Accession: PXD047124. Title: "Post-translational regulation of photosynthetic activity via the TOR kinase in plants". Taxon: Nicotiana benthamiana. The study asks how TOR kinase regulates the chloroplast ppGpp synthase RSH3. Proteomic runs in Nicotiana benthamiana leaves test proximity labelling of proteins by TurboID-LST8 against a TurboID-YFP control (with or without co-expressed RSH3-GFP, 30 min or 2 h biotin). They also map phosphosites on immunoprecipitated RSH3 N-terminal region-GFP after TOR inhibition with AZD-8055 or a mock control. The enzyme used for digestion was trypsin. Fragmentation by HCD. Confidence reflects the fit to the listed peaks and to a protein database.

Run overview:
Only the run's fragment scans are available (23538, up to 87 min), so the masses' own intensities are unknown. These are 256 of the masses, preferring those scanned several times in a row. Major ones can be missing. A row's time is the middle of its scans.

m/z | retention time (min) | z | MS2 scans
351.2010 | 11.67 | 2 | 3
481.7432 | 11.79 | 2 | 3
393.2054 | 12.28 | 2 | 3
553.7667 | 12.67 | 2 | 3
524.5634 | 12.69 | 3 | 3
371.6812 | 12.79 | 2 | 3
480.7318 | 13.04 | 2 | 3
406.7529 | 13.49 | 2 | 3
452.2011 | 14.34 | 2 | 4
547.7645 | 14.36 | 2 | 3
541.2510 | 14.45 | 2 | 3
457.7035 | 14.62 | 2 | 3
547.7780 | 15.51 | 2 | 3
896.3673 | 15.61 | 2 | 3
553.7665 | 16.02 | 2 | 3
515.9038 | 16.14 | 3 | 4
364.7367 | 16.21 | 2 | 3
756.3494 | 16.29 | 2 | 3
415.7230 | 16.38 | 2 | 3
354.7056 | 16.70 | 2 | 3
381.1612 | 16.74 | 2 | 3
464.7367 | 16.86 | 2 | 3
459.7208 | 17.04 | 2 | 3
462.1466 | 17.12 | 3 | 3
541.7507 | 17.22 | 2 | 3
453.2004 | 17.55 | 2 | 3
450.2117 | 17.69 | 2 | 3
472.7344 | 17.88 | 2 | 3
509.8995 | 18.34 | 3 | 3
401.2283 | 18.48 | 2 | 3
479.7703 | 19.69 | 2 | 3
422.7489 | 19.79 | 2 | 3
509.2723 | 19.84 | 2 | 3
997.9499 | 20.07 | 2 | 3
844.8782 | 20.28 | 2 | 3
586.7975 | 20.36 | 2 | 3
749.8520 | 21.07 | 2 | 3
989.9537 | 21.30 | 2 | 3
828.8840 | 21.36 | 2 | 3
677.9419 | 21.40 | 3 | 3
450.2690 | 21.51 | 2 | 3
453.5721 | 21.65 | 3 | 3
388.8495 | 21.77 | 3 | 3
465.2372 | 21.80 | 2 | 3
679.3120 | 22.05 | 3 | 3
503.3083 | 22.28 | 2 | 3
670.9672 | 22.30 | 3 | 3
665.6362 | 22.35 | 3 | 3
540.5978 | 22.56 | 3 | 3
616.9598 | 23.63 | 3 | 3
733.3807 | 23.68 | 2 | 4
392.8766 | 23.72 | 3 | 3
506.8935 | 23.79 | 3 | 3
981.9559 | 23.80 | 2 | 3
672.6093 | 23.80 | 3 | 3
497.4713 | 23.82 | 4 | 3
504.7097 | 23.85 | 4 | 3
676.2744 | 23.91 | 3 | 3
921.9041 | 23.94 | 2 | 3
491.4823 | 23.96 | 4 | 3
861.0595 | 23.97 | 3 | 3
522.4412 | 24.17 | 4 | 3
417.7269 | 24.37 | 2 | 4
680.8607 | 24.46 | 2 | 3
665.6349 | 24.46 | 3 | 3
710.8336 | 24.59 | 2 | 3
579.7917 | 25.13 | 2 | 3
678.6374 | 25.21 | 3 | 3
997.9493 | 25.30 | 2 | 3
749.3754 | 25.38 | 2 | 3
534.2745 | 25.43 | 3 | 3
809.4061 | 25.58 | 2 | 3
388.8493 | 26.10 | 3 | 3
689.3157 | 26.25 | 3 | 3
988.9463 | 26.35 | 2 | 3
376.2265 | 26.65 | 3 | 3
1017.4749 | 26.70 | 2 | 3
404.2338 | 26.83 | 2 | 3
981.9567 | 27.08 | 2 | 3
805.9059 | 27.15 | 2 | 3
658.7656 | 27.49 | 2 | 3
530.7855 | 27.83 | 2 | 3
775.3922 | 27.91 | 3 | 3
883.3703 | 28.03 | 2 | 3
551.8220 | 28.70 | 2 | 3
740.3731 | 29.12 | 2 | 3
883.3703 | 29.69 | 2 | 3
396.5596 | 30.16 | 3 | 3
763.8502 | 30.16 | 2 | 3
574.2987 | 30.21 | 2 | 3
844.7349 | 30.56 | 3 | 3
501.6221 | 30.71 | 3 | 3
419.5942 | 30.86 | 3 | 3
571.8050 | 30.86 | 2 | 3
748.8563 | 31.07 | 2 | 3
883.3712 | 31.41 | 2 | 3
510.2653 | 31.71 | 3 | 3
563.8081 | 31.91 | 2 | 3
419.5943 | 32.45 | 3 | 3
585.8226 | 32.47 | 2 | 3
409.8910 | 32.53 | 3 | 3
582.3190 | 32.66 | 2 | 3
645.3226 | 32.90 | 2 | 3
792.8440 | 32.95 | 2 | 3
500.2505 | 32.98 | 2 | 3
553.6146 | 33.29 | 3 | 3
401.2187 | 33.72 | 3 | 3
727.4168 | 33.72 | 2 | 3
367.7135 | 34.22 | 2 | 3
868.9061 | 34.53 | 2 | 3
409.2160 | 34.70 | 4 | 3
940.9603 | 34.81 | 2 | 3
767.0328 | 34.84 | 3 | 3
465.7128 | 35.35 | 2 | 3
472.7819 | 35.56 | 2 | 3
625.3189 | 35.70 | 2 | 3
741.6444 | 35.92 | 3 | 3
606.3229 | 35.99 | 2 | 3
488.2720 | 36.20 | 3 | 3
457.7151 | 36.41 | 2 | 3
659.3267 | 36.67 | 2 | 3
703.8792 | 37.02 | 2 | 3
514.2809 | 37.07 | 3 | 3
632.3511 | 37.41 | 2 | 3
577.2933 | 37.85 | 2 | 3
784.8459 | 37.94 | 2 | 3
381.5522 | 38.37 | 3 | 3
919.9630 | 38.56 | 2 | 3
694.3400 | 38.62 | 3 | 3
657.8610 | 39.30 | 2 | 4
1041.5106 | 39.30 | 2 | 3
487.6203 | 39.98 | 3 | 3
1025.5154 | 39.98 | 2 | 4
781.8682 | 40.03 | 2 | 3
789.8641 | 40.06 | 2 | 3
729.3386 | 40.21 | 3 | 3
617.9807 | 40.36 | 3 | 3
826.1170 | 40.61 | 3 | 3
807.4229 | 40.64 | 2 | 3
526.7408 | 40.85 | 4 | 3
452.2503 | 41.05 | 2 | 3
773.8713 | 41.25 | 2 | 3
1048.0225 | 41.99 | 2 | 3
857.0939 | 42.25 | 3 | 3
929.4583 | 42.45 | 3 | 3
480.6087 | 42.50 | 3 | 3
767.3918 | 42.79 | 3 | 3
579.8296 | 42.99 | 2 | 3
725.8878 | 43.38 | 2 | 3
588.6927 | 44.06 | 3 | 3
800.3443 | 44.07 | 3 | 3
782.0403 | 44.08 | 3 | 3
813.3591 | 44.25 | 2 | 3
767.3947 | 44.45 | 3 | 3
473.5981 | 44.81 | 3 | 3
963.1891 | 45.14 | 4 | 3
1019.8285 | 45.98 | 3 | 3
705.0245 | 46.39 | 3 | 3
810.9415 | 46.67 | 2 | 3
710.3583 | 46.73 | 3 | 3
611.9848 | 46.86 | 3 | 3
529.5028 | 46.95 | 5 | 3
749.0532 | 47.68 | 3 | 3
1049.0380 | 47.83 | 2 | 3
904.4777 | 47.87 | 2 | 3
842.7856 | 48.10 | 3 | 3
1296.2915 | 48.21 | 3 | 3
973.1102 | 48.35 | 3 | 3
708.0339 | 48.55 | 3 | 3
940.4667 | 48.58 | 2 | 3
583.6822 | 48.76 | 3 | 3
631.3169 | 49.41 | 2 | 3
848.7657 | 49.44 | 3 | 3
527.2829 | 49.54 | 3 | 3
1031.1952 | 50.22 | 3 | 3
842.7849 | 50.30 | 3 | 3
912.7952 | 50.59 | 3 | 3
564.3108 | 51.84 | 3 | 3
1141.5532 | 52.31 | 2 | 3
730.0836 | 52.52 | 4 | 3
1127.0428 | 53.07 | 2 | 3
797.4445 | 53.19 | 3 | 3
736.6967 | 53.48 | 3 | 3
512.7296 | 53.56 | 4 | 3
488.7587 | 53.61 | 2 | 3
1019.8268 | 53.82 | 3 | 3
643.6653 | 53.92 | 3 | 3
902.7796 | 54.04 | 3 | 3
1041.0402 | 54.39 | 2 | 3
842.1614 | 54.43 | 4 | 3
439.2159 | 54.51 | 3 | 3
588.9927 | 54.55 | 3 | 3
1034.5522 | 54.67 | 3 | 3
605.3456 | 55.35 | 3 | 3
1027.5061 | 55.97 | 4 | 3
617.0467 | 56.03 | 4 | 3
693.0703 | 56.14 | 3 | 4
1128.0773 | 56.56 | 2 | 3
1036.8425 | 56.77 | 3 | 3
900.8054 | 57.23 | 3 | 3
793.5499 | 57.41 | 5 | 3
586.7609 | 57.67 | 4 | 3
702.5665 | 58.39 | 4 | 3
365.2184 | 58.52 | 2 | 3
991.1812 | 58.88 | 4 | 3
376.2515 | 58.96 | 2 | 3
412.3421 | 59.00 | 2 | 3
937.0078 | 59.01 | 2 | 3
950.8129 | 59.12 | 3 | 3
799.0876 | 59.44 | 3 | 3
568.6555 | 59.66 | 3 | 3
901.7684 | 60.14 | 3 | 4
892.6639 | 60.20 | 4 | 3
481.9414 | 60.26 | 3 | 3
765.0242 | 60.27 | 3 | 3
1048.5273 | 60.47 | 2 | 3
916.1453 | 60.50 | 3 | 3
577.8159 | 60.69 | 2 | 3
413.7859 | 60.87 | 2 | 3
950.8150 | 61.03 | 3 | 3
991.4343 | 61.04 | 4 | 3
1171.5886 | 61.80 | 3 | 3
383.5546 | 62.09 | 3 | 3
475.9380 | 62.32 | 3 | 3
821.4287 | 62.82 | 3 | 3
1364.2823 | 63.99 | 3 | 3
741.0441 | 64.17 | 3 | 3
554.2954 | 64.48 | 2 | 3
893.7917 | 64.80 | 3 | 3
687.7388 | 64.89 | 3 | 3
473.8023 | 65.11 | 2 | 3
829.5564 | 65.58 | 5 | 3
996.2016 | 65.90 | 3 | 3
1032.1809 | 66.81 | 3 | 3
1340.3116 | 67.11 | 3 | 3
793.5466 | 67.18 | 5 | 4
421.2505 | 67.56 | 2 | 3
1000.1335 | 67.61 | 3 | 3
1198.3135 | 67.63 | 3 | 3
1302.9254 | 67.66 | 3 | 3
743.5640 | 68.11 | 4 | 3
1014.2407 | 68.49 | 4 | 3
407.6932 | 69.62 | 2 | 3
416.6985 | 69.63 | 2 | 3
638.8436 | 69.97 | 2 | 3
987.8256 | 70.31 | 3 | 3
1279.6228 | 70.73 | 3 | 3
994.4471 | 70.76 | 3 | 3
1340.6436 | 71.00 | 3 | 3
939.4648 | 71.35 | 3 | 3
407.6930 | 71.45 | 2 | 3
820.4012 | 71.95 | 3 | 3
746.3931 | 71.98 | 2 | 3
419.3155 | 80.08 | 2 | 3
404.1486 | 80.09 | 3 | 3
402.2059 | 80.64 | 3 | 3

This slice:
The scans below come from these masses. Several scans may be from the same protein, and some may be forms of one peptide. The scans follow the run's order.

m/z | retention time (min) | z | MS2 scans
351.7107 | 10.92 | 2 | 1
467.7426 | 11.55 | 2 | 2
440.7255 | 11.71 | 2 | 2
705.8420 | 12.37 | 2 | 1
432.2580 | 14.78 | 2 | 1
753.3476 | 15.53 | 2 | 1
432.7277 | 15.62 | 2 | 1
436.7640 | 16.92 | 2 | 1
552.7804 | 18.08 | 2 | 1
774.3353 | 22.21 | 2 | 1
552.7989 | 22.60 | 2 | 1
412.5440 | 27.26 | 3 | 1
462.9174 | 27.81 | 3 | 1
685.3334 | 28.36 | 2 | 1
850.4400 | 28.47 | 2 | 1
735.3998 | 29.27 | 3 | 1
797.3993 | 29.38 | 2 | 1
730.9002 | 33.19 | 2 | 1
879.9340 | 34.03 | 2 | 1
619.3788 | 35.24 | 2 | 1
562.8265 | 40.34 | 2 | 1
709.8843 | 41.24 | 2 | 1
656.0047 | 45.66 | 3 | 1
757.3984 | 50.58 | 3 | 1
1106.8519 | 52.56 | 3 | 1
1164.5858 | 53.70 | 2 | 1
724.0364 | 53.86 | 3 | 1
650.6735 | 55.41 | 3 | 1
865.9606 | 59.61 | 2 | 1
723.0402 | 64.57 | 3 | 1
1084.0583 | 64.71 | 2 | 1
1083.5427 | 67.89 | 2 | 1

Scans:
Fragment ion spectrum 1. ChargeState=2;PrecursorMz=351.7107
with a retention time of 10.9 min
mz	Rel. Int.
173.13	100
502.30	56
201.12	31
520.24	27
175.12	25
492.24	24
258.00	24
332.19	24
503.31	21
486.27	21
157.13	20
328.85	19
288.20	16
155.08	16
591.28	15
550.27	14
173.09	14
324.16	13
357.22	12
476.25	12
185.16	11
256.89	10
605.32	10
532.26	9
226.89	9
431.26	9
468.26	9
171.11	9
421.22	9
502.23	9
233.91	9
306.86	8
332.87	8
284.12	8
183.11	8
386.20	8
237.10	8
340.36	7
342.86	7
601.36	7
Peptide call: TVAVGQK (confidence 0.95)
From: 26S proteasome regulatory subunit RPN7 (LOC104230588, A0A1U7WT12, Nicotiana sylvestris)
Fragment assignments: 173.13 a2+; 183.11 b2-H2O+; 201.12 b2+; 332.19 y3+; 431.26 y4+; 502.30 y5+; 601.36 y6+

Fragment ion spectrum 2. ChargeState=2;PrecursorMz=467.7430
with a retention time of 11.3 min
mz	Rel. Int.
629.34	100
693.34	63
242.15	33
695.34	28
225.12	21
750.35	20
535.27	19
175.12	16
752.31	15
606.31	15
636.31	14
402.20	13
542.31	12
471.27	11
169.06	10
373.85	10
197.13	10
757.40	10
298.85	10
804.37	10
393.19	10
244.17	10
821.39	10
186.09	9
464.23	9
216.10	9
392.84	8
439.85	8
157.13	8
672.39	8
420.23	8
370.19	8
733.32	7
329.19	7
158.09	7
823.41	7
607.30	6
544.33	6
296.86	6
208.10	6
Peptide call: IQSAAAAM[Oxidation]R (confidence 0.99)
From: Brefeldin A-inhibited guanine nucleotide-exchange protein 2-like (LOC104245214, A0A1U7YIL0, Nicotiana sylvestris)
Fragment assignments: 158.09 y1-NH3+; 175.12 y1+; 225.12 b2-NH3+; 242.15 b2+; 329.19 b3+; 393.19 y3+; 402.20 y8-H2O++; 464.23 y4+; 471.27 y5-CH4SO+; 535.27 y5+; 606.31 y6+; 629.34 y7-CH4SO+; 693.34 y7+; 757.40 y8-CH4SO+; 804.37 y8-NH3+; 821.39 y8+

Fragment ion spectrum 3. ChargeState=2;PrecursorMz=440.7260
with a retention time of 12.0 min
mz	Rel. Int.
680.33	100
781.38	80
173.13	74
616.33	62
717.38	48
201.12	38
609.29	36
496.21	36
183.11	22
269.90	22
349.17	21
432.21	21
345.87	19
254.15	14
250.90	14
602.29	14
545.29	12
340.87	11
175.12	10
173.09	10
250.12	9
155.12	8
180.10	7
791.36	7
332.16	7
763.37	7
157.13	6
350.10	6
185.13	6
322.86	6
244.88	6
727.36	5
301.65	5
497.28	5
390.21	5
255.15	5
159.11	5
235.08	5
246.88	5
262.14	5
Peptide call: VTAIM[Oxidation]SDK (confidence 0.99)
From: a variant or close relative of Elongation factor TuA, chloroplastic (TUFA, Q40450, Nicotiana sylvestris)
Fragment assignments: 157.13 int(AI-CO); 173.09 int(TA); 173.13 a2+; 183.11 b2-H2O+; 185.13 int(AI); 201.12 b2+; 235.08 int(M[Oxidation]S); 254.15 b3-H2O+; 262.14 y2+; 332.16 int(AIM[Oxidation]); 349.17 y3+; 350.10 int(M[Oxidation]SD); 432.21 p-NH3++; 496.21 y4+; 545.29 y5-CH4SO+; 609.29 y5+; 616.33 y6-CH4SO+; 680.33 y6+; 717.38 y7-CH4SO+; 763.37 y7-H2O+; 781.38 y7+

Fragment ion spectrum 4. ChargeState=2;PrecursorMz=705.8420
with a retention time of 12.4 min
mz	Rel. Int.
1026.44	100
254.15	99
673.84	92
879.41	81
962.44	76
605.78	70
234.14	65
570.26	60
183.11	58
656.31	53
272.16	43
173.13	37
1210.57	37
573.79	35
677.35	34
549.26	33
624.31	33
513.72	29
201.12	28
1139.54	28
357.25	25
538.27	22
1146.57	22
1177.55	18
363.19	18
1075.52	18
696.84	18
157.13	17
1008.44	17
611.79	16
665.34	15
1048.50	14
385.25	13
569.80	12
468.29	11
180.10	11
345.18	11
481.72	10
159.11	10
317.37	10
Against scan 3, this peptide measures about 530.23 Da heavier. Shared peaks include scan 3's b2+. Moved by the same mass: that scan's y3+ to 879.41 (y8+ here), y4+ to 1026.44 (y9+ here), y5+ to 1139.54 (y10+ here), y6+ to 1210.57 (y11+ here).
Peptide call: VTAIM[Oxidation]SDKGEESK (confidence 0.99)
From: a variant or close relative of Elongation factor TuA, chloroplastic (TUFA, Q40450, Nicotiana sylvestris)
Fragment assignments: 173.13 a2+; 183.11 b2-H2O+; 201.12 b2+; 234.14 y2+; 254.15 b3-H2O+; 272.16 b3+; 345.18 y3-H2O+; 357.25 a4+; 363.19 y3+; 385.25 b4+; 513.72 y9++; 538.27 y10-CH4SO++; 549.26 y5+; 570.26 y10++; 573.79 y11-CH4SO++; 605.78 y11++; 624.31 y12-CH4SO++; 656.31 y12++; 673.84 p-CH4SO++; 677.35 y6+; 696.84 p-H2O++; 879.41 y8+; 962.44 y9-CH4SO+; 1008.44 y9-H2O+; 1026.44 y9+; 1048.50 b10+; 1075.52 y10-CH4SO+; 1139.54 y10+; 1146.57 y11-CH4SO+; 1177.55 b11+; 1210.57 y11+

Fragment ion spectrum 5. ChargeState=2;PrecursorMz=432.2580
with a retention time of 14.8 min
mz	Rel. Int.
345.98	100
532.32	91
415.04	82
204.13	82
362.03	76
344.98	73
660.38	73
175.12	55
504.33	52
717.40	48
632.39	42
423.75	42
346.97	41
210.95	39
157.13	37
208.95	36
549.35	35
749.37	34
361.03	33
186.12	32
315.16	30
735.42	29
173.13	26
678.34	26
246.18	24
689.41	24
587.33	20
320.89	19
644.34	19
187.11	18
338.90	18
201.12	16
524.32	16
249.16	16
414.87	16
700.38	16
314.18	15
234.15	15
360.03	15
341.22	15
Peptide call: RLYVQGK (confidence 0.85); else other (confidence 0.15)
From: Ketol-acid reductoisomerase (LOC104242379, A0A1U7XXS5, Nicotiana sylvestris)
Fragment assignments: 186.12 y2-H2O+; 187.11 y2-NH3+; 204.13 y2+; 314.18 y3-H2O+; 315.16 y3-NH3+; 423.75 p-NH3++; 504.33 a4+; 532.32 b4+; 632.39 a5+; 660.38 b5+; 689.41 a6+; 700.38 b6-NH3+; 717.40 b6+

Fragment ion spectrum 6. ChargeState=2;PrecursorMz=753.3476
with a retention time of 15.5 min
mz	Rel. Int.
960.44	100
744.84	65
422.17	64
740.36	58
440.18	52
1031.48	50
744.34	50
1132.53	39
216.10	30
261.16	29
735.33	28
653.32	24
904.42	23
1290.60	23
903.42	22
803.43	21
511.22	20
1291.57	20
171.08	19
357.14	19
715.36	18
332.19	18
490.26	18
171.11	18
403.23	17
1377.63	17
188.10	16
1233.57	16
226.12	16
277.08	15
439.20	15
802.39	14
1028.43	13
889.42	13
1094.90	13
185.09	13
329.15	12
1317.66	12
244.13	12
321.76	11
Peptide call: QSGTTAGYSYSAANK (confidence 0.99)
From: Cytochrome c-like (LOC104212140, A0A1U7VBG8, Nicotiana sylvestris)
Fragment assignments: 188.10 a2+; 216.10 b2+; 244.13 y2-NH3+; 261.16 y2+; 332.19 y3+; 357.14 b4-NH3+; 403.23 y4+; 490.26 y5+; 653.32 y6+; 740.36 y7+; 744.34 p-H2O++; 744.84 p-NH3++; 903.42 y8+; 904.42 y8+ isotope; 960.44 y9+; 1031.48 y10+; 1132.53 y11+; 1233.57 y12+; 1290.60 y13+; 1377.63 y14+

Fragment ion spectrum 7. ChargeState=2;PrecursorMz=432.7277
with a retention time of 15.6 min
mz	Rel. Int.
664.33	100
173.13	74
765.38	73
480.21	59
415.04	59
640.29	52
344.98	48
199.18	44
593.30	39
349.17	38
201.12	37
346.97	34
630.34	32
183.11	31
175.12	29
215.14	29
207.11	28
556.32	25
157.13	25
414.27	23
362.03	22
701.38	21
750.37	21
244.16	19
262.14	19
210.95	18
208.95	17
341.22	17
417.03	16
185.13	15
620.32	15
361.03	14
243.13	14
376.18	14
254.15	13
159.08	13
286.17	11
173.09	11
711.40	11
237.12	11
Relative to scan 3, this peptide measures about 16.00 Da lighter. Recurring here: that scan's b2+, y2+ and y3+. Moved by the same mass: scan 3's y4+ to 480.21, y5+ to 593.30, y6+ to 664.33, y7+ to 765.38.
Peptide call: VTAIMSDK (confidence 0.99)
From: a variant or close relative of Elongation factor TuA, chloroplastic (TUFA, Q40450, Nicotiana sylvestris)
Fragment assignments: 157.13 int(AI-CO); 173.09 int(TA); 173.13 a2+; 183.11 b2-H2O+; 185.13 int(AI); 201.12 b2+; 244.16 a3+; 254.15 b3-H2O+; 262.14 y2+; 286.17 int(TAI); 349.17 y3+; 480.21 y4+; 593.30 y5+; 664.33 y6+; 765.38 y7+

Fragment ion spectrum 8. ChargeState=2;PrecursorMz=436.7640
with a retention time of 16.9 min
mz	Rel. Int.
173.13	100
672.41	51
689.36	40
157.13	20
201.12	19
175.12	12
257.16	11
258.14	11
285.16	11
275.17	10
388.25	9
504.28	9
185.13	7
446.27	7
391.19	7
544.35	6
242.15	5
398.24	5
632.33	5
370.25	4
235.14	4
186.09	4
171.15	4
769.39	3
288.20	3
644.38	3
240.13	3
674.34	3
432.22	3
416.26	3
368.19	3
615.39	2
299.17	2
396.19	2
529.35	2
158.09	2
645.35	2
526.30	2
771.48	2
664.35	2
Peptide call: TVGAGVIQK (confidence 0.99)
From: Elongation factor TuA, chloroplastic (TUFA, Q40450, Nicotiana sylvestris) (or a close relative)
Fragment assignments: 173.13 a2+; 186.09 int(GAG); 201.12 b2+; 240.13 b3-H2O+; 257.16 y2-H2O+; 258.14 b3+; 275.17 y2+; 285.16 int(VGAG); 368.19 b5-H2O+; 370.25 y3-H2O+; 388.25 y3+; 398.24 int(GVIQ); 544.35 y5+; 615.39 y6+; 672.41 y7+; 771.48 y8+
Probable second peptide in the scan: ALGQISER (2+), giving 175.12 y1+; 185.13 b2+; 242.15 b3+; 391.19 y3+; 504.28 y4+; 632.33 y5+; 689.36 y6+

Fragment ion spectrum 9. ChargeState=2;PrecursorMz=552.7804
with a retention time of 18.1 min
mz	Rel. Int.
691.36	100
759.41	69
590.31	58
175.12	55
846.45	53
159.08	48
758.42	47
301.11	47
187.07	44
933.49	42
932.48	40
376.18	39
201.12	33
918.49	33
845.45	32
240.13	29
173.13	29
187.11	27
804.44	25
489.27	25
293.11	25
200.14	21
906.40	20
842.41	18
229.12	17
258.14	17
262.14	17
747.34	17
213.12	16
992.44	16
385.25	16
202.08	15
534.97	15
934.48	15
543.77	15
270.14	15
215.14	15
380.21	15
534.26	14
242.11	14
Peptide call: GENLTTLNDK (confidence 0.99)
From: Vesicle-associated membrane protein 724 (LOC104232533, A0A1U7XAV3, Nicotiana sylvestris)
Fragment assignments: 159.08 a2+; 187.07 b2+; 262.14 y2+; 301.11 b3+; 376.18 y3+; 489.27 y4+; 543.77 p-H2O++; 590.31 y5+; 691.36 y6+; 804.44 y7+; 918.49 y8+

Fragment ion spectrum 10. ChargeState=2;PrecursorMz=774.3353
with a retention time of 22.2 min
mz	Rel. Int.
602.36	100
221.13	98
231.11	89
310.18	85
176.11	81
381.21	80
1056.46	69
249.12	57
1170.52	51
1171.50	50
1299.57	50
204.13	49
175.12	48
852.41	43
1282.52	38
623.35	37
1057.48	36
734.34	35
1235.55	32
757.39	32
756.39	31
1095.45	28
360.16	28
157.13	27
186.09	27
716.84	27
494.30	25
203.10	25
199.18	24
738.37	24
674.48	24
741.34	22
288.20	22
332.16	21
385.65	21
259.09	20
Peptide call: FTENGM[Oxidation]NDELAYK (confidence 0.99)
From: Ketol-acid reductoisomerase (LOC104242379, A0A1U7XXS5, Nicotiana sylvestris)
Fragment assignments: 221.13 a2+; 231.11 b2-H2O+; 249.12 b2+; 310.18 y2+; 360.16 b3-H2O+; 381.21 y3+; 494.30 y4+; 623.35 y5+; 738.37 y6+; 852.41 y7+; 1056.46 y9+; 1170.52 y10+; 1235.55 y11-CH4SO+; 1282.52 y11-NH3+; 1299.57 y11+

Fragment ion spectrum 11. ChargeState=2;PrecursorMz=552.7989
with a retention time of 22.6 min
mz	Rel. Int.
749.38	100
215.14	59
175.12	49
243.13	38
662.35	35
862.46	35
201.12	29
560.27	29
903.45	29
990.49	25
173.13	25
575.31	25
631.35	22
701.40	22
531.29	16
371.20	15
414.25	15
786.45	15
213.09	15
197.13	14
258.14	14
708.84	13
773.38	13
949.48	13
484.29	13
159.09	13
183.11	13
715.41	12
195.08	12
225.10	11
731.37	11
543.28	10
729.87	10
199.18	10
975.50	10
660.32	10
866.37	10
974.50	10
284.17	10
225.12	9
Peptide call: ELISSGTIER (confidence 0.99)
From: Serine/threonine-protein phosphatase 6 regulatory subunit 3-like isoform X3 (LOC104241786, A0A1U7XVT9, Nicotiana sylvestris)
Fragment assignments: 173.13 int(IS-CO); 175.12 y1+; 183.11 int(IS-H2O); 201.12 int(IS); 215.14 a2+; 225.12 b2-H2O+; 243.13 b2+; 575.31 y5+; 662.35 y6+; 731.37 y7-H2O+; 749.38 y7+; 862.46 y8+

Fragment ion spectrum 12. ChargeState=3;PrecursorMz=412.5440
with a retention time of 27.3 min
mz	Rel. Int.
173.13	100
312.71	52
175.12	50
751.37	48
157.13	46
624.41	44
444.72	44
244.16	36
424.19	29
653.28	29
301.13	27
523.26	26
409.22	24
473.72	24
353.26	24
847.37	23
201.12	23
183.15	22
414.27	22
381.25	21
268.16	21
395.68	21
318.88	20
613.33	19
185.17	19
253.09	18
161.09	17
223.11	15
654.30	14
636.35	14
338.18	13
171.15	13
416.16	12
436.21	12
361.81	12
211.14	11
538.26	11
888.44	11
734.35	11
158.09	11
Peptide call: ALYHDLNAYR (confidence 0.90); else AIYHDLNAYR (confidence 0.05)
Mass alone cannot separate the I and L versions.
From: non-specific serine/threonine protein kinase (LOC104243465, A0A1U7XYB3, Nicotiana sylvestris)
Fragment assignments (top candidate): 157.13 a2+; 158.09 y1-NH3+; 175.12 y1+; 338.18 y2+; 409.22 y3+; 416.16 int(YHD); 436.21 y7-NH3++; 444.72 y7++; 523.26 y4+; 636.35 y5+; 734.35 y6-NH3+; 751.37 y6+; 888.44 y7+

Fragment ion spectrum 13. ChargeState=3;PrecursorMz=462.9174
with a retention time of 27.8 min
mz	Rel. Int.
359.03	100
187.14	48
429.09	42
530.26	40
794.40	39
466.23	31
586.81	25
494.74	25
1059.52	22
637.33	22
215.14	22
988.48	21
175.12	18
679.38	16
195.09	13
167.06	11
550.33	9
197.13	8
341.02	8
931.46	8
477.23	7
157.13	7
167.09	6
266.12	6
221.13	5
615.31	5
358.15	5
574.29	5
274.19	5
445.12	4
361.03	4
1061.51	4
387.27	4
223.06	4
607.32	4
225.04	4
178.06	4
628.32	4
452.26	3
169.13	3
Peptide call: ITLAGHDEYIVR (confidence 0.99)
From: Ketol-acid reductoisomerase (LOC104242379, A0A1U7XXS5, Nicotiana sylvestris)
Fragment assignments: 167.09 int(GH-CO); 175.12 y1+; 187.14 a2+; 195.09 int(GH); 197.13 b2-H2O+; 215.14 b2+; 266.12 int(AGH); 274.19 y2+; 387.27 y3+; 466.23 y7++; 494.74 y8++; 530.26 y9++; 550.33 y4+; 586.81 y10++; 628.32 y11-H2O++; 637.33 y11++; 679.38 y5+; 794.40 y6+; 931.46 y7+; 988.48 y8+; 1059.52 y9+

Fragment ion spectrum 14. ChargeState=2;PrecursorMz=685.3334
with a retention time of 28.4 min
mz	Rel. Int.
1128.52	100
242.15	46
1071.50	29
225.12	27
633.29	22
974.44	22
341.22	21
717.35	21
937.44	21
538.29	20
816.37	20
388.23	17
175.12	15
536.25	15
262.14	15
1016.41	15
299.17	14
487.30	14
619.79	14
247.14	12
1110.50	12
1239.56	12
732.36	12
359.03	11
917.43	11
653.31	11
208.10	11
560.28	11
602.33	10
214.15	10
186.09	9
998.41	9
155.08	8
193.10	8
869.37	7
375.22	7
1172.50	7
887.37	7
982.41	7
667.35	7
Peptide call: LQGPGTYDYLDK (confidence 0.99)
From: a variant or close relative of Glutamate-1-semialdehyde 2,1-aminomutase, chloroplastic (GSA, P31593, Nicotiana tabacum)
Fragment assignments: 155.08 int(GP); 186.09 int(QG); 214.15 a2+; 225.12 b2-NH3+; 242.15 b2+; 262.14 y2+; 299.17 b3+; 375.22 y3+; 536.25 y9++; 538.29 y4+; 619.79 y11-H2O++; 653.31 y5+; 717.35 b7+; 816.37 y6+; 917.43 y7+; 974.44 y8+; 1071.50 y9+; 1110.50 y10-H2O+; 1128.52 y10+; 1239.56 y11-NH3+

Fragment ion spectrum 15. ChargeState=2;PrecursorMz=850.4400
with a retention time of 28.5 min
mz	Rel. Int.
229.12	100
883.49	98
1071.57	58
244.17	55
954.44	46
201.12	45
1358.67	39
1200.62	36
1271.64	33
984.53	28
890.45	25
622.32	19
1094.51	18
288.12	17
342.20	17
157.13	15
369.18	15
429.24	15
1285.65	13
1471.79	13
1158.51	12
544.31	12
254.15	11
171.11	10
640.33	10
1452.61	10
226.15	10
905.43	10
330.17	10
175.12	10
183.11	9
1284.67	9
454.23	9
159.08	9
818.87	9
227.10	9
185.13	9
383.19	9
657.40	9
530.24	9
Peptide call: unidentified

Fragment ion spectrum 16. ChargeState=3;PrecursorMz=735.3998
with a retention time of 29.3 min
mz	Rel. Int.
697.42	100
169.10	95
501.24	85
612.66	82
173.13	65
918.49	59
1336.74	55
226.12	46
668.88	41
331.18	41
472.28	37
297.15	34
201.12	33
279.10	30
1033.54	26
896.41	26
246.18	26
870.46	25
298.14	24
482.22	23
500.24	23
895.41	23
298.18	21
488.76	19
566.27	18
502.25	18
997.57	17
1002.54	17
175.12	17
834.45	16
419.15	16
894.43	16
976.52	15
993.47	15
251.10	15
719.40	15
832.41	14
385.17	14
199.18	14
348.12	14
Peptide call: SLPAPAETTPEINSVPKPQ[Deamidated]VK (confidence 0.95)
From: Rhodanese-like domain-containing protein 4, chloroplastic (LOC104237509, A0A1U7XD38, Nicotiana sylvestris)
Fragment assignments: 173.13 a2+; 201.12 b2+; 246.18 y2+; 298.14 int(PAE); 298.18 b3+; 472.28 y4+; 500.24 int(PAETT); 668.88 y12++; 697.42 y6+; 719.40 y13++; 834.45 y15++; 918.49 y17++; 997.57 y9+; 1002.54 y19++; 1336.74 y12+

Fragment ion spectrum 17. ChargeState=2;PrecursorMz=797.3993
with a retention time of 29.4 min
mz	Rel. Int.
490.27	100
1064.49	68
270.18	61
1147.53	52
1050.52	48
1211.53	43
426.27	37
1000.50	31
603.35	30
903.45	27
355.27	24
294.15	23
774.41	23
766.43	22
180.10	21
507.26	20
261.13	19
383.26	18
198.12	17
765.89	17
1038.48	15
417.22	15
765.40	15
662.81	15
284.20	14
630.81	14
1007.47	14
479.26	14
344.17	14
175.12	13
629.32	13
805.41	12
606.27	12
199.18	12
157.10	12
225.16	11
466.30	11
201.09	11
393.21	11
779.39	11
Peptide call: VGIIM[Oxidation]GSDSDLPVM[Oxidation]K (confidence 0.99)
From: phosphoribosylaminoimidazole carboxylase (LOC104210402, A0A1U7UXY1, Nicotiana sylvestris)
Fragment assignments: 157.10 b2+; 261.13 int(IM[Oxidation]); 270.18 b3+; 284.20 int(GII); 294.15 y2+; 344.17 int(PVM[Oxidation]); 355.27 a4+; 383.26 b4+; 393.21 y3+; 426.27 y4-CH4SO+; 466.30 b5-CH4SO+; 490.27 y4+; 603.35 y5+; 606.27 y11++; 662.81 y12++; 765.40 p-CH4SO++; 805.41 y7+; 1000.50 y10-CH4SO+; 1007.47 y9+; 1064.49 y10+; 1147.53 y11-CH4SO+; 1211.53 y11+

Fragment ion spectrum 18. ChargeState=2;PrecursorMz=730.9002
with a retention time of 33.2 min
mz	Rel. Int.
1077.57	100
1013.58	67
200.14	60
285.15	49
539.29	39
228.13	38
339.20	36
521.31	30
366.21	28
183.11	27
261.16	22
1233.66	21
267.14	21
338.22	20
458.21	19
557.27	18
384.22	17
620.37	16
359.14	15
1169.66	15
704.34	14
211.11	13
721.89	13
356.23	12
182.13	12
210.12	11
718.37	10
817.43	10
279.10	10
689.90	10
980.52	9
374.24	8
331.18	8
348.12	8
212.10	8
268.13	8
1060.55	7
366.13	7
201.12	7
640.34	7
Peptide call: QVGVPNM[Oxidation]VVFLNK (confidence 0.99)
From: Elongation factor TuA, chloroplastic (TUFA, Q40450, Nicotiana sylvestris) (or a close relative)
Fragment assignments: 200.14 a2+; 210.12 b2-H2O+; 211.11 b2-NH3+; 212.10 int(PN); 228.13 b2+; 261.16 y2+; 267.14 b3-H2O+; 268.13 b3-NH3+; 285.15 b3+; 356.23 y3-H2O+; 359.14 int(PNM[Oxidation]); 366.21 b4-H2O+; 374.24 y3+; 384.22 b4+; 458.21 int(VPNM[Oxidation]); 521.31 y4+; 539.29 y9++; 557.27 int(PNM[Oxidation]VV); 620.37 y5+; 704.34 int(PNM[Oxidation]VVF); 721.89 p-H2O++; 980.52 y8+; 1013.58 y9-CH4SO+; 1060.55 y9-NH3+; 1077.57 y9+; 1169.66 y11-CH4SO+; 1233.66 y11+

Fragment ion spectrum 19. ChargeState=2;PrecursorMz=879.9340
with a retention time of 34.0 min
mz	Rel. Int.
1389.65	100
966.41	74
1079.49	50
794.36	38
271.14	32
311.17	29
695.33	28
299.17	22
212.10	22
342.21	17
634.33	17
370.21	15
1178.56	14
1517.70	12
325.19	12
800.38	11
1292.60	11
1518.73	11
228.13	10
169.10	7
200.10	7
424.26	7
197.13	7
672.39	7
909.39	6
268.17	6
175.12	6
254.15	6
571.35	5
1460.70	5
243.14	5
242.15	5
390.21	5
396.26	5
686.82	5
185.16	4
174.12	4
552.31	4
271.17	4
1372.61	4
Peptide call: AAVGAPNVLGDC[Carbamidomethyl]PFSQR (confidence 0.99)
From: Glutathione S-transferase DHAR2 (LOC104227810, A0A1U7WUT2, Nicotiana sylvestris)
Fragment assignments: 169.10 int(AP); 175.12 y1+; 212.10 int(PN); 228.13 int(AVG); 242.15 b3+; 299.17 b4+; 311.17 int(PNV); 325.19 int(VGAP); 342.21 a5+; 370.21 b5+; 390.21 y3+; 424.26 int(PNVL); 634.33 y5+; 686.82 y12-NH3++; 695.33 y12++; 794.36 y6+; 800.38 y15-NH3++; 909.39 y7+; 966.41 y8+; 1079.49 y9+; 1178.56 y10+; 1292.60 y11+; 1372.61 y12-NH3+; 1389.65 y12+; 1460.70 y13+; 1517.70 y14+

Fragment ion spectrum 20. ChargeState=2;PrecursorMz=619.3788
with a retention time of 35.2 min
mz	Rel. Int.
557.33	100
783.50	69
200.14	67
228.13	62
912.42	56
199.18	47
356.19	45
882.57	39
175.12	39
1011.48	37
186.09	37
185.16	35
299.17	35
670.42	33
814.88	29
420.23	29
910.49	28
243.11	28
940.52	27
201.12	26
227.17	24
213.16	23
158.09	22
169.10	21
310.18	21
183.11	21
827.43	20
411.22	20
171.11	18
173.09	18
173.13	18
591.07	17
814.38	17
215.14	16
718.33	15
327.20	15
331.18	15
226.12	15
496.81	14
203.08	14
Peptide call: LNQVLLPALEK (confidence 0.99)
From: Brefeldin A-inhibited guanine nucleotide-exchange protein 2-like (LOC104245214, A0A1U7YIL0, Nicotiana sylvestris)
Fragment assignments: 200.14 a2+; 228.13 b2+; 327.20 y6-NH3++; 356.19 b3+; 411.22 int(PALE); 496.81 y9-H2O++; 557.33 y5+; 670.42 y6+; 783.50 y7+; 882.57 y8+

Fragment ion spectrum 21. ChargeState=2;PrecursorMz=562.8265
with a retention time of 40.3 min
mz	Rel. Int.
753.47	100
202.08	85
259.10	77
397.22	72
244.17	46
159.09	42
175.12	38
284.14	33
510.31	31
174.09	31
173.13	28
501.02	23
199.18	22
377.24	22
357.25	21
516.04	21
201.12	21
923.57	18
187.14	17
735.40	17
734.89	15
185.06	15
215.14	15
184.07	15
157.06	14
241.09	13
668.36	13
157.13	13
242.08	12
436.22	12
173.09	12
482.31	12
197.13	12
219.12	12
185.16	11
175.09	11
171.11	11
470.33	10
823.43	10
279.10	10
Peptide call: NSGLPWILPK (confidence 0.99)
From: Rhodanese-like domain-containing protein 4, chloroplastic (LOC104237509, A0A1U7XD38, Nicotiana sylvestris)
Fragment assignments: 159.09 immonium W; 171.11 int(GL); 174.09 a2+; 184.07 b2-H2O+; 185.06 b2-NH3+; 202.08 b2+; 241.09 b3-H2O+; 242.08 b3-NH3+; 244.17 y2+; 259.10 b3+; 284.14 int(PW); 357.25 y3+; 377.24 y6++; 397.22 int(LPW); 470.33 y4+; 510.31 int(LPWI); 753.47 y6+; 923.57 y8+

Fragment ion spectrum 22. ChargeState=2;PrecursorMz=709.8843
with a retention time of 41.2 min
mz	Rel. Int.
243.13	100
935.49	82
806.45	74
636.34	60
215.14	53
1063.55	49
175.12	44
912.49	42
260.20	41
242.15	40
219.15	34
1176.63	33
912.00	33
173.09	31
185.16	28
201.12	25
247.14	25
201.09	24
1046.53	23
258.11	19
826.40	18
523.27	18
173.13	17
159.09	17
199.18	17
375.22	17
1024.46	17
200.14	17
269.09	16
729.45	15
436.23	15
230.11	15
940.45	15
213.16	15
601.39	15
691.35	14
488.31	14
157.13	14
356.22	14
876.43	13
Peptide call: LELQEGISLFNR (confidence 0.99)
From: Brefeldin A-inhibited guanine nucleotide-exchange protein 2-like (LOC104245214, A0A1U7YIL0, Nicotiana sylvestris)
Fragment assignments: 173.13 int(IS-CO); 175.12 y1+; 201.12 int(IS); 215.14 a2+; 230.11 int(QE-CO); 242.15 int(LQ); 243.13 b2+; 258.11 int(QE); 356.22 b3+; 375.22 y6++; 436.23 y3+; 523.27 y9-H2O++; 636.34 y5+; 806.45 y7+; 935.49 y8+; 1046.53 y9-NH3+; 1063.55 y9+; 1176.63 y10+

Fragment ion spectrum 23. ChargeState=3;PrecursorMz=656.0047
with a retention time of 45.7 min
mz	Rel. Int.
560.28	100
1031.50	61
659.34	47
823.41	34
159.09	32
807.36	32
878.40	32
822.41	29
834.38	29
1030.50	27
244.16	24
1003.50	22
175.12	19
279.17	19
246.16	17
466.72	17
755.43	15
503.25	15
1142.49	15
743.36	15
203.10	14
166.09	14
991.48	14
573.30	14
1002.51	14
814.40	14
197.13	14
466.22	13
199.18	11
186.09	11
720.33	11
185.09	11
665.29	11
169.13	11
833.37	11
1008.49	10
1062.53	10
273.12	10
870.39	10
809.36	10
Peptide call: TTLTAALTMALASM[Oxidation]GNSAPK (confidence 0.90)
From: Elongation factor TuA, chloroplastic (TUFA, Q40450, Nicotiana sylvestris) (or a close relative)
Fragment assignments: 185.09 b2-H2O+; 203.10 b2+; 244.16 y2+; 273.12 int(NSA); 573.30 y6+; 720.33 y7+; 743.36 y8-CH4SO+; 755.43 b8-H2O+; 807.36 y8+; 814.40 y9-CH4SO+; 878.40 y9+; 991.48 y10+; 1062.53 y11+

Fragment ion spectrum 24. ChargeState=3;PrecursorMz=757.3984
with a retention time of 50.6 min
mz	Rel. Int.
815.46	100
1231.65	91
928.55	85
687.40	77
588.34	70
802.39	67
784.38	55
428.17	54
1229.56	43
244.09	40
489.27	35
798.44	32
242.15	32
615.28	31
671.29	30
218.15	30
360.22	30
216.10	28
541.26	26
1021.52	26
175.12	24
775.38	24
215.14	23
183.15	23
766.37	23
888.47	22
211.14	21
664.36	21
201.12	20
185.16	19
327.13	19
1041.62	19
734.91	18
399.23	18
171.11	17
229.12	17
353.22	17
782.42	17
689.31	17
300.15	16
Peptide call: IGADSTGSIPSNELLQVVEAAAK (confidence 0.99)
From: Inositol-1-monophosphatase (LOC104223399, A0A1U7WER2, Nicotiana sylvestris)
Fragment assignments: 171.11 b2+; 183.15 int(IP-CO); 201.12 y2-NH3+; 211.14 int(IP); 216.10 int(NE-CO); 218.15 y2+; 229.12 int(VE); 242.15 b3+; 244.09 int(NE); 300.15 int(VEA); 360.22 y4+; 399.23 y8-H2O++; 428.17 int(PSNE); 489.27 y5+; 541.26 int(PSNEL); 588.34 y6+; 671.29 b8-H2O+; 687.40 y7+; 689.31 b8+; 734.91 y14++; 784.38 b9-H2O+; 798.44 y8-NH3+; 802.39 b9+; 815.46 y8+; 928.55 y9+; 1041.62 y10+; 1229.56 b13+

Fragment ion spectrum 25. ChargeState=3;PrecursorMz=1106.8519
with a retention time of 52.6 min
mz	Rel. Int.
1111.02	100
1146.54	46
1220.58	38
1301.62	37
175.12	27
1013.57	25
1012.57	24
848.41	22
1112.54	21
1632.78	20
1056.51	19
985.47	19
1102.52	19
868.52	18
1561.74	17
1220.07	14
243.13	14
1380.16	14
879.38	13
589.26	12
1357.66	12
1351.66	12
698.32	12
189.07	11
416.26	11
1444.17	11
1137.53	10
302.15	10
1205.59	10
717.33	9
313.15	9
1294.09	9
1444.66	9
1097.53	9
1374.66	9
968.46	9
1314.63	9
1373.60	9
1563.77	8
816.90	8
Peptide call: GMLEEGVYFAPSQFEAGFTSLAHTSEDIQR picked at isotope +1 (confidence 0.99)
From: a variant or close relative of Glutamate-1-semialdehyde 2,1-aminomutase, chloroplastic (GSA, P31593, Nicotiana tabacum)
Fragment assignments: 175.12 y1+; 189.07 b2+; 243.13 int(LE); 302.15 b3+; 313.15 int(PSQ); 416.26 y3+; 589.26 int(PSQFE); 698.32 b7-H2O+; 816.90 y15++; 848.41 y7+; 879.38 b8+; 968.46 y8-NH3+; 985.47 y8+; 1056.51 y9+; 1102.52 y20-NH3++; 1111.02 y20++; 1137.53 y21-H2O++; 1146.54 y21++; 1220.07 y22++; 1220.58 y22++ isotope; 1301.62 y23++; 1357.66 y12+; 1444.17 y26++; 1561.74 y14+; 1632.78 y15+

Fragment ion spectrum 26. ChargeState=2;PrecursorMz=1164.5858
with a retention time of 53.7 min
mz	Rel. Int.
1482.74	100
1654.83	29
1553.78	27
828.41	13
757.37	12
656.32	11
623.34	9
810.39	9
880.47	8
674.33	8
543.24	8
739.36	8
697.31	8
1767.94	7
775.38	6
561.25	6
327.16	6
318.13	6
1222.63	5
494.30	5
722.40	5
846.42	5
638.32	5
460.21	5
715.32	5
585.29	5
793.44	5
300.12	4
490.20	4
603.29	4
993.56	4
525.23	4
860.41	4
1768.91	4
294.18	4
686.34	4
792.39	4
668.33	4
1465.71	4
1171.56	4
Peptide call: AATTDTLTAPYNDISAVESLFK (confidence 0.99)
From: a variant or close relative of Glutamate-1-semialdehyde 2,1-aminomutase, chloroplastic (GSA, P31593, Nicotiana tabacum)
Fragment assignments: 294.18 y2+; 300.12 int(TTD-H2O); 318.13 int(TTD); 327.16 b4-H2O+; 460.21 b5+; 494.30 y4+; 543.24 b6-H2O+; 561.25 b6+; 623.34 y5+; 656.32 b7-H2O+; 674.33 b7+; 722.40 y6+; 757.37 b8-H2O+; 775.38 b8+; 793.44 y7+; 828.41 b9-H2O+; 846.42 b9+; 880.47 y8+; 993.56 y9+; 1222.63 y11+; 1465.71 y13-NH3+; 1482.74 y13+; 1553.78 y14+; 1654.83 y15+

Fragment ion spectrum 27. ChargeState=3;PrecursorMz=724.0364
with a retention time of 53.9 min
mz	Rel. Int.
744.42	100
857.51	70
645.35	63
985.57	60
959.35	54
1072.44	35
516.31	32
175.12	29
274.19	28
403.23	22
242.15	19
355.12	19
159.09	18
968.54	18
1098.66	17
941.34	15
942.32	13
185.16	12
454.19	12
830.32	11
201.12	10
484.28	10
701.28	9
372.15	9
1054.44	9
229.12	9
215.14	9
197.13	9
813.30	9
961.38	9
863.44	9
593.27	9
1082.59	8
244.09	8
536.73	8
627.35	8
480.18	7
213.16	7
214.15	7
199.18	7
Peptide call: QDQVDDEELLQLVELEVR (confidence 0.99)
From: Elongation factor TuA, chloroplastic (TUFA, Q40450, Nicotiana sylvestris)
Fragment assignments: 175.12 y1+; 185.16 int(LV-CO); 201.12 int(VE-CO); 213.16 int(LV); 214.15 int(LQ-CO); 229.12 int(VE); 242.15 int(LQ); 244.09 b2+; 274.19 y2+; 355.12 b3-NH3+; 372.15 b3+; 403.23 y3+; 454.19 b4-NH3+; 484.28 y8-H2O++; 516.31 y4+; 627.35 y5-H2O+; 645.35 y5+; 701.28 b6+; 744.42 y6+; 830.32 b7+; 857.51 y7+; 941.34 b8-H2O+; 942.32 b8-NH3+; 959.35 b8+; 968.54 y8-NH3+; 985.57 y8+; 1054.44 b9-H2O+; 1072.44 b9+; 1098.66 y9+

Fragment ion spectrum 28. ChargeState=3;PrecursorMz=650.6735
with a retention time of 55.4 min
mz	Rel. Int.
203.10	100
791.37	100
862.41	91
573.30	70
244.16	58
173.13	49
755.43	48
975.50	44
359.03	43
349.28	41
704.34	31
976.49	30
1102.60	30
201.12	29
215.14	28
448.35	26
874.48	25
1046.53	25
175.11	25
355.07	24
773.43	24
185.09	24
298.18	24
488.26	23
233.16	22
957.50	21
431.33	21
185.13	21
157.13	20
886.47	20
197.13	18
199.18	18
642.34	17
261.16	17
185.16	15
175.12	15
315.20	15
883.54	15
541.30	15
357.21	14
Relative to scan 23, this peptide measures about 15.99 Da lighter. The peaks in common include scan 23's b2+, y2+ and y6+. Shifted by that mass: scan 23's y7+ to 704.34, y8+ to 791.37, y9+ to 862.41, y11+ to 1046.53.
Peptide call: TTLTAALTMALASMGNSAPK (confidence 0.99)
From: Elongation factor TuA, chloroplastic (TUFA, Q40450, Nicotiana sylvestris) (or a close relative)
Fragment assignments: 157.13 int(AL-CO); 175.11 a2+; 185.09 b2-H2O+; 185.13 int(AL); 197.13 int(TL-H2O); 203.10 b2+; 215.14 int(TL); 244.16 y2+; 298.18 b3-H2O+; 315.20 y3+; 357.21 int(LTAA); 488.26 b5+; 541.30 b6-H2O+; 573.30 y6+; 704.34 y7+; 755.43 b8-H2O+; 773.43 b8+; 791.37 y8+; 862.41 y9+; 886.47 b9-H2O+; 957.50 b10-H2O+; 975.50 b10+; 1046.53 y11+

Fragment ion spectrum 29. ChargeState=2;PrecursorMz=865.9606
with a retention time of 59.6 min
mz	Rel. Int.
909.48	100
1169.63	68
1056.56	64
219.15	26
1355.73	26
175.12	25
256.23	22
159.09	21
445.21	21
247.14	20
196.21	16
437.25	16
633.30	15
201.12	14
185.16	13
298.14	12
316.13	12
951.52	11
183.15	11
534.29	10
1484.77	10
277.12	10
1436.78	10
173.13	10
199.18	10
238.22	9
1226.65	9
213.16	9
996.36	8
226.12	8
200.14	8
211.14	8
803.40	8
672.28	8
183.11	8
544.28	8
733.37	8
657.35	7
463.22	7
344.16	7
Peptide call: VFESVLFPIFDYVR (confidence 0.99)
From: Brefeldin A-inhibited guanine nucleotide-exchange protein 2-like (LOC104245214, A0A1U7YIL0, Nicotiana sylvestris)
Fragment assignments: 175.12 y1+; 183.15 int(PI-CO); 185.16 int(VL-CO); 211.14 int(PI); 213.16 int(VL); 219.15 a2+; 247.14 b2+; 277.12 int(FE); 437.25 y3+; 445.21 b4-H2O+; 463.22 b4+; 544.28 b5-H2O+; 657.35 b6-H2O+; 909.48 y7+; 1056.56 y8+; 1169.63 y9+; 1355.73 y11+; 1484.77 y12+

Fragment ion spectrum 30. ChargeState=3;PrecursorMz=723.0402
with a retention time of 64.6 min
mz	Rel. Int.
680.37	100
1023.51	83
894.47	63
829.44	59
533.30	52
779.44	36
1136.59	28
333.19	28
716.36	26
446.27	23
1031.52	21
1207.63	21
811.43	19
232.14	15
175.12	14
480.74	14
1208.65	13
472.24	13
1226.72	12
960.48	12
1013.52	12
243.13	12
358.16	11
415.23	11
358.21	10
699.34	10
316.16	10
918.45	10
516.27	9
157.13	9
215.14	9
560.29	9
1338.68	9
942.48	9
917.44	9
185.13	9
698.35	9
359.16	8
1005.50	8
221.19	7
Peptide call: QTELPFLMAIEDVFSITGR (confidence 0.99)
From: Elongation factor TuA, chloroplastic (TUFA, Q40450, Nicotiana sylvestris) (or a close relative)
Fragment assignments: 157.13 int(AI-CO); 175.12 y1+; 185.13 int(AI); 215.14 int(IT); 232.14 y2+; 243.13 int(EL); 316.16 y3-NH3+; 333.19 y3+; 358.16 int(IED); 358.21 int(LPF); 359.16 b3+; 446.27 y4+; 472.24 b4+; 533.30 y5+; 560.29 y10-NH3++; 680.37 y6+; 698.35 b6-H2O+; 716.36 b6+; 779.44 y7+; 811.43 b7-H2O+; 829.44 b7+; 894.47 y8+; 942.48 b8-H2O+; 960.48 b8+; 1005.50 y9-H2O+; 1013.52 b9-H2O+; 1023.51 y9+; 1031.52 b9+; 1136.59 y10+; 1207.63 y11+; 1338.68 y12+

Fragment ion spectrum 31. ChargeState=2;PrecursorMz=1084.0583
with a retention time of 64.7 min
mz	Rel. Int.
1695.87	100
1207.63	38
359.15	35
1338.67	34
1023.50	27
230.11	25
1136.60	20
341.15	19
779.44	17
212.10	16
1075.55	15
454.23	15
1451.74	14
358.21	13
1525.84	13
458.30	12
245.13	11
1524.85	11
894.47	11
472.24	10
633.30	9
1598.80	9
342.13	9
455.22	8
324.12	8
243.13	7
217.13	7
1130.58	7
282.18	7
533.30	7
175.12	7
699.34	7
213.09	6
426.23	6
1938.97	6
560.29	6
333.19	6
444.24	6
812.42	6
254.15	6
The same neutral mass as scan 30, in a different charge state and at about the same time. Recurring here: scan 30's y3+, y5+, y7+, y8+, y9+, y10+, y11+ and y12+.
Peptide call: QTELPFLMAIEDVFSITGR (confidence 0.99)
From: Elongation factor TuA, chloroplastic (TUFA, Q40450, Nicotiana sylvestris) (or a close relative)
Fragment assignments: 175.12 y1+; 212.10 b2-H2O+; 213.09 b2-NH3+; 217.13 int(PF-CO); 230.11 b2+; 243.13 int(EL); 245.13 int(PF); 333.19 y3+; 341.15 b3-H2O+; 342.13 b3-NH3+; 358.21 int(LPF); 359.15 b3+; 444.24 a4+; 454.23 b4-H2O+; 455.22 b4-NH3+; 472.24 b4+; 533.30 y5+; 560.29 y10-NH3++; 699.34 b6-NH3+; 779.44 y7+; 812.42 b7-NH3+; 894.47 y8+; 1023.50 y9+; 1075.55 p-NH3++; 1136.60 y10+; 1207.63 y11+; 1338.67 y12+; 1451.74 y13+; 1598.80 y14+; 1695.87 y15+

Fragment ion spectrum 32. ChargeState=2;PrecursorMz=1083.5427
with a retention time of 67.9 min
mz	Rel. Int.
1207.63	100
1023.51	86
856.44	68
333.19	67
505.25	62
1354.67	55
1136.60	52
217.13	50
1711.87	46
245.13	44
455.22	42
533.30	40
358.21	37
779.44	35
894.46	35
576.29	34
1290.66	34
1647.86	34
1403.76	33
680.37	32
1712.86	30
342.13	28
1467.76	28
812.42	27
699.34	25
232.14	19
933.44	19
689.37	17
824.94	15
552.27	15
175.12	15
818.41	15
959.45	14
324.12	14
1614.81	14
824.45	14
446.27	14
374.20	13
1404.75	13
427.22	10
Against scan 30, this peptide measures about 1.03 Da lighter. Shared peaks include scan 30's y4+, y5+, y6+, y7+, y8+, y9+, y10+ and y11+. Moved by the same mass: that scan's b8+ to 959.45.
Peptide call: [Gln->pyro-Glu]-QTELPFLM[Oxidation]AIEDVFSITGR (confidence 0.99)
From: Elongation factor TuA, chloroplastic (TUFA, Q40450, Nicotiana sylvestris) (or a close relative)
Fragment assignments: 175.12 y1+; 217.13 int(PF-CO); 232.14 y2+; 245.13 int(PF); 324.12 b3-H2O+; 333.19 y3+; 342.13 b3+; 358.21 int(LPF); 427.22 a4+; 446.27 y4+; 455.22 b4+; 505.25 int(PFLM[Oxidation]); 533.30 y5+; 552.27 b5+; 576.29 int(PFLM[Oxidation]A); 680.37 y6+; 689.37 int(PFLM[Oxidation]AI); 699.34 b6+; 779.44 y7+; 812.42 b7+; 856.44 y15++; 894.46 y8+; 959.45 b8+; 1023.51 y9+; 1136.60 y10+; 1207.63 y11+; 1290.66 y12-CH4SO+; 1354.67 y12+; 1467.76 y13+; 1614.81 y14+; 1647.86 y15-CH4SO+; 1711.87 y15+

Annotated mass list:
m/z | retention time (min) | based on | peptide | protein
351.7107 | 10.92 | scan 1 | TVAVGQK | 26S proteasome regulatory subunit RPN7 (A0A1U7WT12)
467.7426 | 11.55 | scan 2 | IQSAAAAM[Oxidation]R | Brefeldin A-inhibited guanine nucleotide-exchange protein 2-like (A0A1U7YIL0)
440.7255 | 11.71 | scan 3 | VTAIM[Oxidation]SDK | a variant or close relative of TUFA
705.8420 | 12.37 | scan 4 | VTAIM[Oxidation]SDKGEESK | a variant or close relative of TUFA
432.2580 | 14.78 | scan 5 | RLYVQGK | Ketol-acid reductoisomerase (A0A1U7XXS5)
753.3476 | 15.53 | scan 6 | QSGTTAGYSYSAANK | Cytochrome c-like (A0A1U7VBG8)
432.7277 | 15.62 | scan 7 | VTAIMSDK | a variant or close relative of TUFA
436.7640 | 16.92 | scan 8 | TVGAGVIQK | TUFA (or a close relative)
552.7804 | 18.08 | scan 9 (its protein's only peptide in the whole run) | GENLTTLNDK | Vesicle-associated membrane protein 724 (A0A1U7XAV3) (rests on one peptide)
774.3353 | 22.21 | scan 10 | FTENGM[Oxidation]NDELAYK | Ketol-acid reductoisomerase (A0A1U7XXS5)
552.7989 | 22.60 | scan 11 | ELISSGTIER | Serine/threonine-protein phosphatase 6 regulatory subunit 3-like isoform X3 (A0A1U7XVT9)
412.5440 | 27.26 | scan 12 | ALYHDLNAYR | non-specific serine/threonine protein kinase (A0A1U7XYB3)
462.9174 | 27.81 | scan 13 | ITLAGHDEYIVR | Ketol-acid reductoisomerase (A0A1U7XXS5)
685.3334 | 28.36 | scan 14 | LQGPGTYDYLDK | a variant or close relative of GSA
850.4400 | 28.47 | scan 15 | unknown | -
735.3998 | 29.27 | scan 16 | SLPAPAETTPEINSVPKPQ[Deamidated]VK | Rhodanese-like domain-containing protein 4, chloroplastic (A0A1U7XD38)
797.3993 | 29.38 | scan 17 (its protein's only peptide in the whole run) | VGIIM[Oxidation]GSDSDLPVM[Oxidation]K | phosphoribosylaminoimidazole carboxylase (A0A1U7UXY1) (rests on one peptide)
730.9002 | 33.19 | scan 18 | QVGVPNM[Oxidation]VVFLNK | TUFA (or a close relative)
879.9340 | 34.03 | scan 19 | AAVGAPNVLGDC[Carbamidomethyl]PFSQR | Glutathione S-transferase DHAR2 (A0A1U7WUT2)
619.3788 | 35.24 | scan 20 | LNQVLLPALEK | Brefeldin A-inhibited guanine nucleotide-exchange protein 2-like (A0A1U7YIL0)
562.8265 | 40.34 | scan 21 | NSGLPWILPK | Rhodanese-like domain-containing protein 4, chloroplastic (A0A1U7XD38)
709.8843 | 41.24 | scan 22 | LELQEGISLFNR | Brefeldin A-inhibited guanine nucleotide-exchange protein 2-like (A0A1U7YIL0)
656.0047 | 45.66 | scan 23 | TTLTAALTMALASM[Oxidation]GNSAPK | TUFA (or a close relative)
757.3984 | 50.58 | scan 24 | IGADSTGSIPSNELLQVVEAAAK | Inositol-1-monophosphatase (A0A1U7WER2)
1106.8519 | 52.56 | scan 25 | GMLEEGVYFAPSQFEAGFTSLAHTSEDIQR picked at isotope +1 | a variant or close relative of GSA
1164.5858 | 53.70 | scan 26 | AATTDTLTAPYNDISAVESLFK | a variant or close relative of GSA
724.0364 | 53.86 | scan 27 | QDQVDDEELLQLVELEVR | TUFA
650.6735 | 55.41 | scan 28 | TTLTAALTMALASMGNSAPK | TUFA (or a close relative)
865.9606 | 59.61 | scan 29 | VFESVLFPIFDYVR | Brefeldin A-inhibited guanine nucleotide-exchange protein 2-like (A0A1U7YIL0)
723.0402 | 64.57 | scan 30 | QTELPFLMAIEDVFSITGR | TUFA (or a close relative)
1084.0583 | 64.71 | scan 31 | QTELPFLMAIEDVFSITGR | TUFA (or a close relative)
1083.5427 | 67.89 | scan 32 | [Gln->pyro-Glu]-QTELPFLM[Oxidation]AIEDVFSITGR | TUFA (or a close relative)

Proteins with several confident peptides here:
- Scans 2, 20, 22 and 29: 4 peptides of Brefeldin A-inhibited guanine nucleotide-exchange protein 2-like (LOC104245214, A0A1U7YIL0, Nicotiana sylvestris). These scans cover residues 10-20, 616-627, 1021-1029 and 1388-1401 of its 1780 residues.
- Scans 3, 4, 7, 8, 18, 23, 27, 28, 30, 31 and 32: 7 peptides of Elongation factor TuA, chloroplastic (TUFA, Q40450, Nicotiana sylvestris) or of its close relatives.
- Scans 5, 10 and 13: 3 peptides of Ketol-acid reductoisomerase (LOC104242379, A0A1U7XXS5, Nicotiana sylvestris). These scans cover residues 92-103, 254-260 and 332-344 of its 588 residues.
- Scans 14, 25 and 26: 3 peptides of Glutamate-1-semialdehyde 2,1-aminomutase, chloroplastic (GSA, P31593, Nicotiana tabacum) or of its close relatives.
- Scans 16 and 21: 2 peptides of Rhodanese-like domain-containing protein 4, chloroplastic (LOC104237509, A0A1U7XD38, Nicotiana sylvestris). These scans cover residues 247-256 and 367-387 of its 481 residues.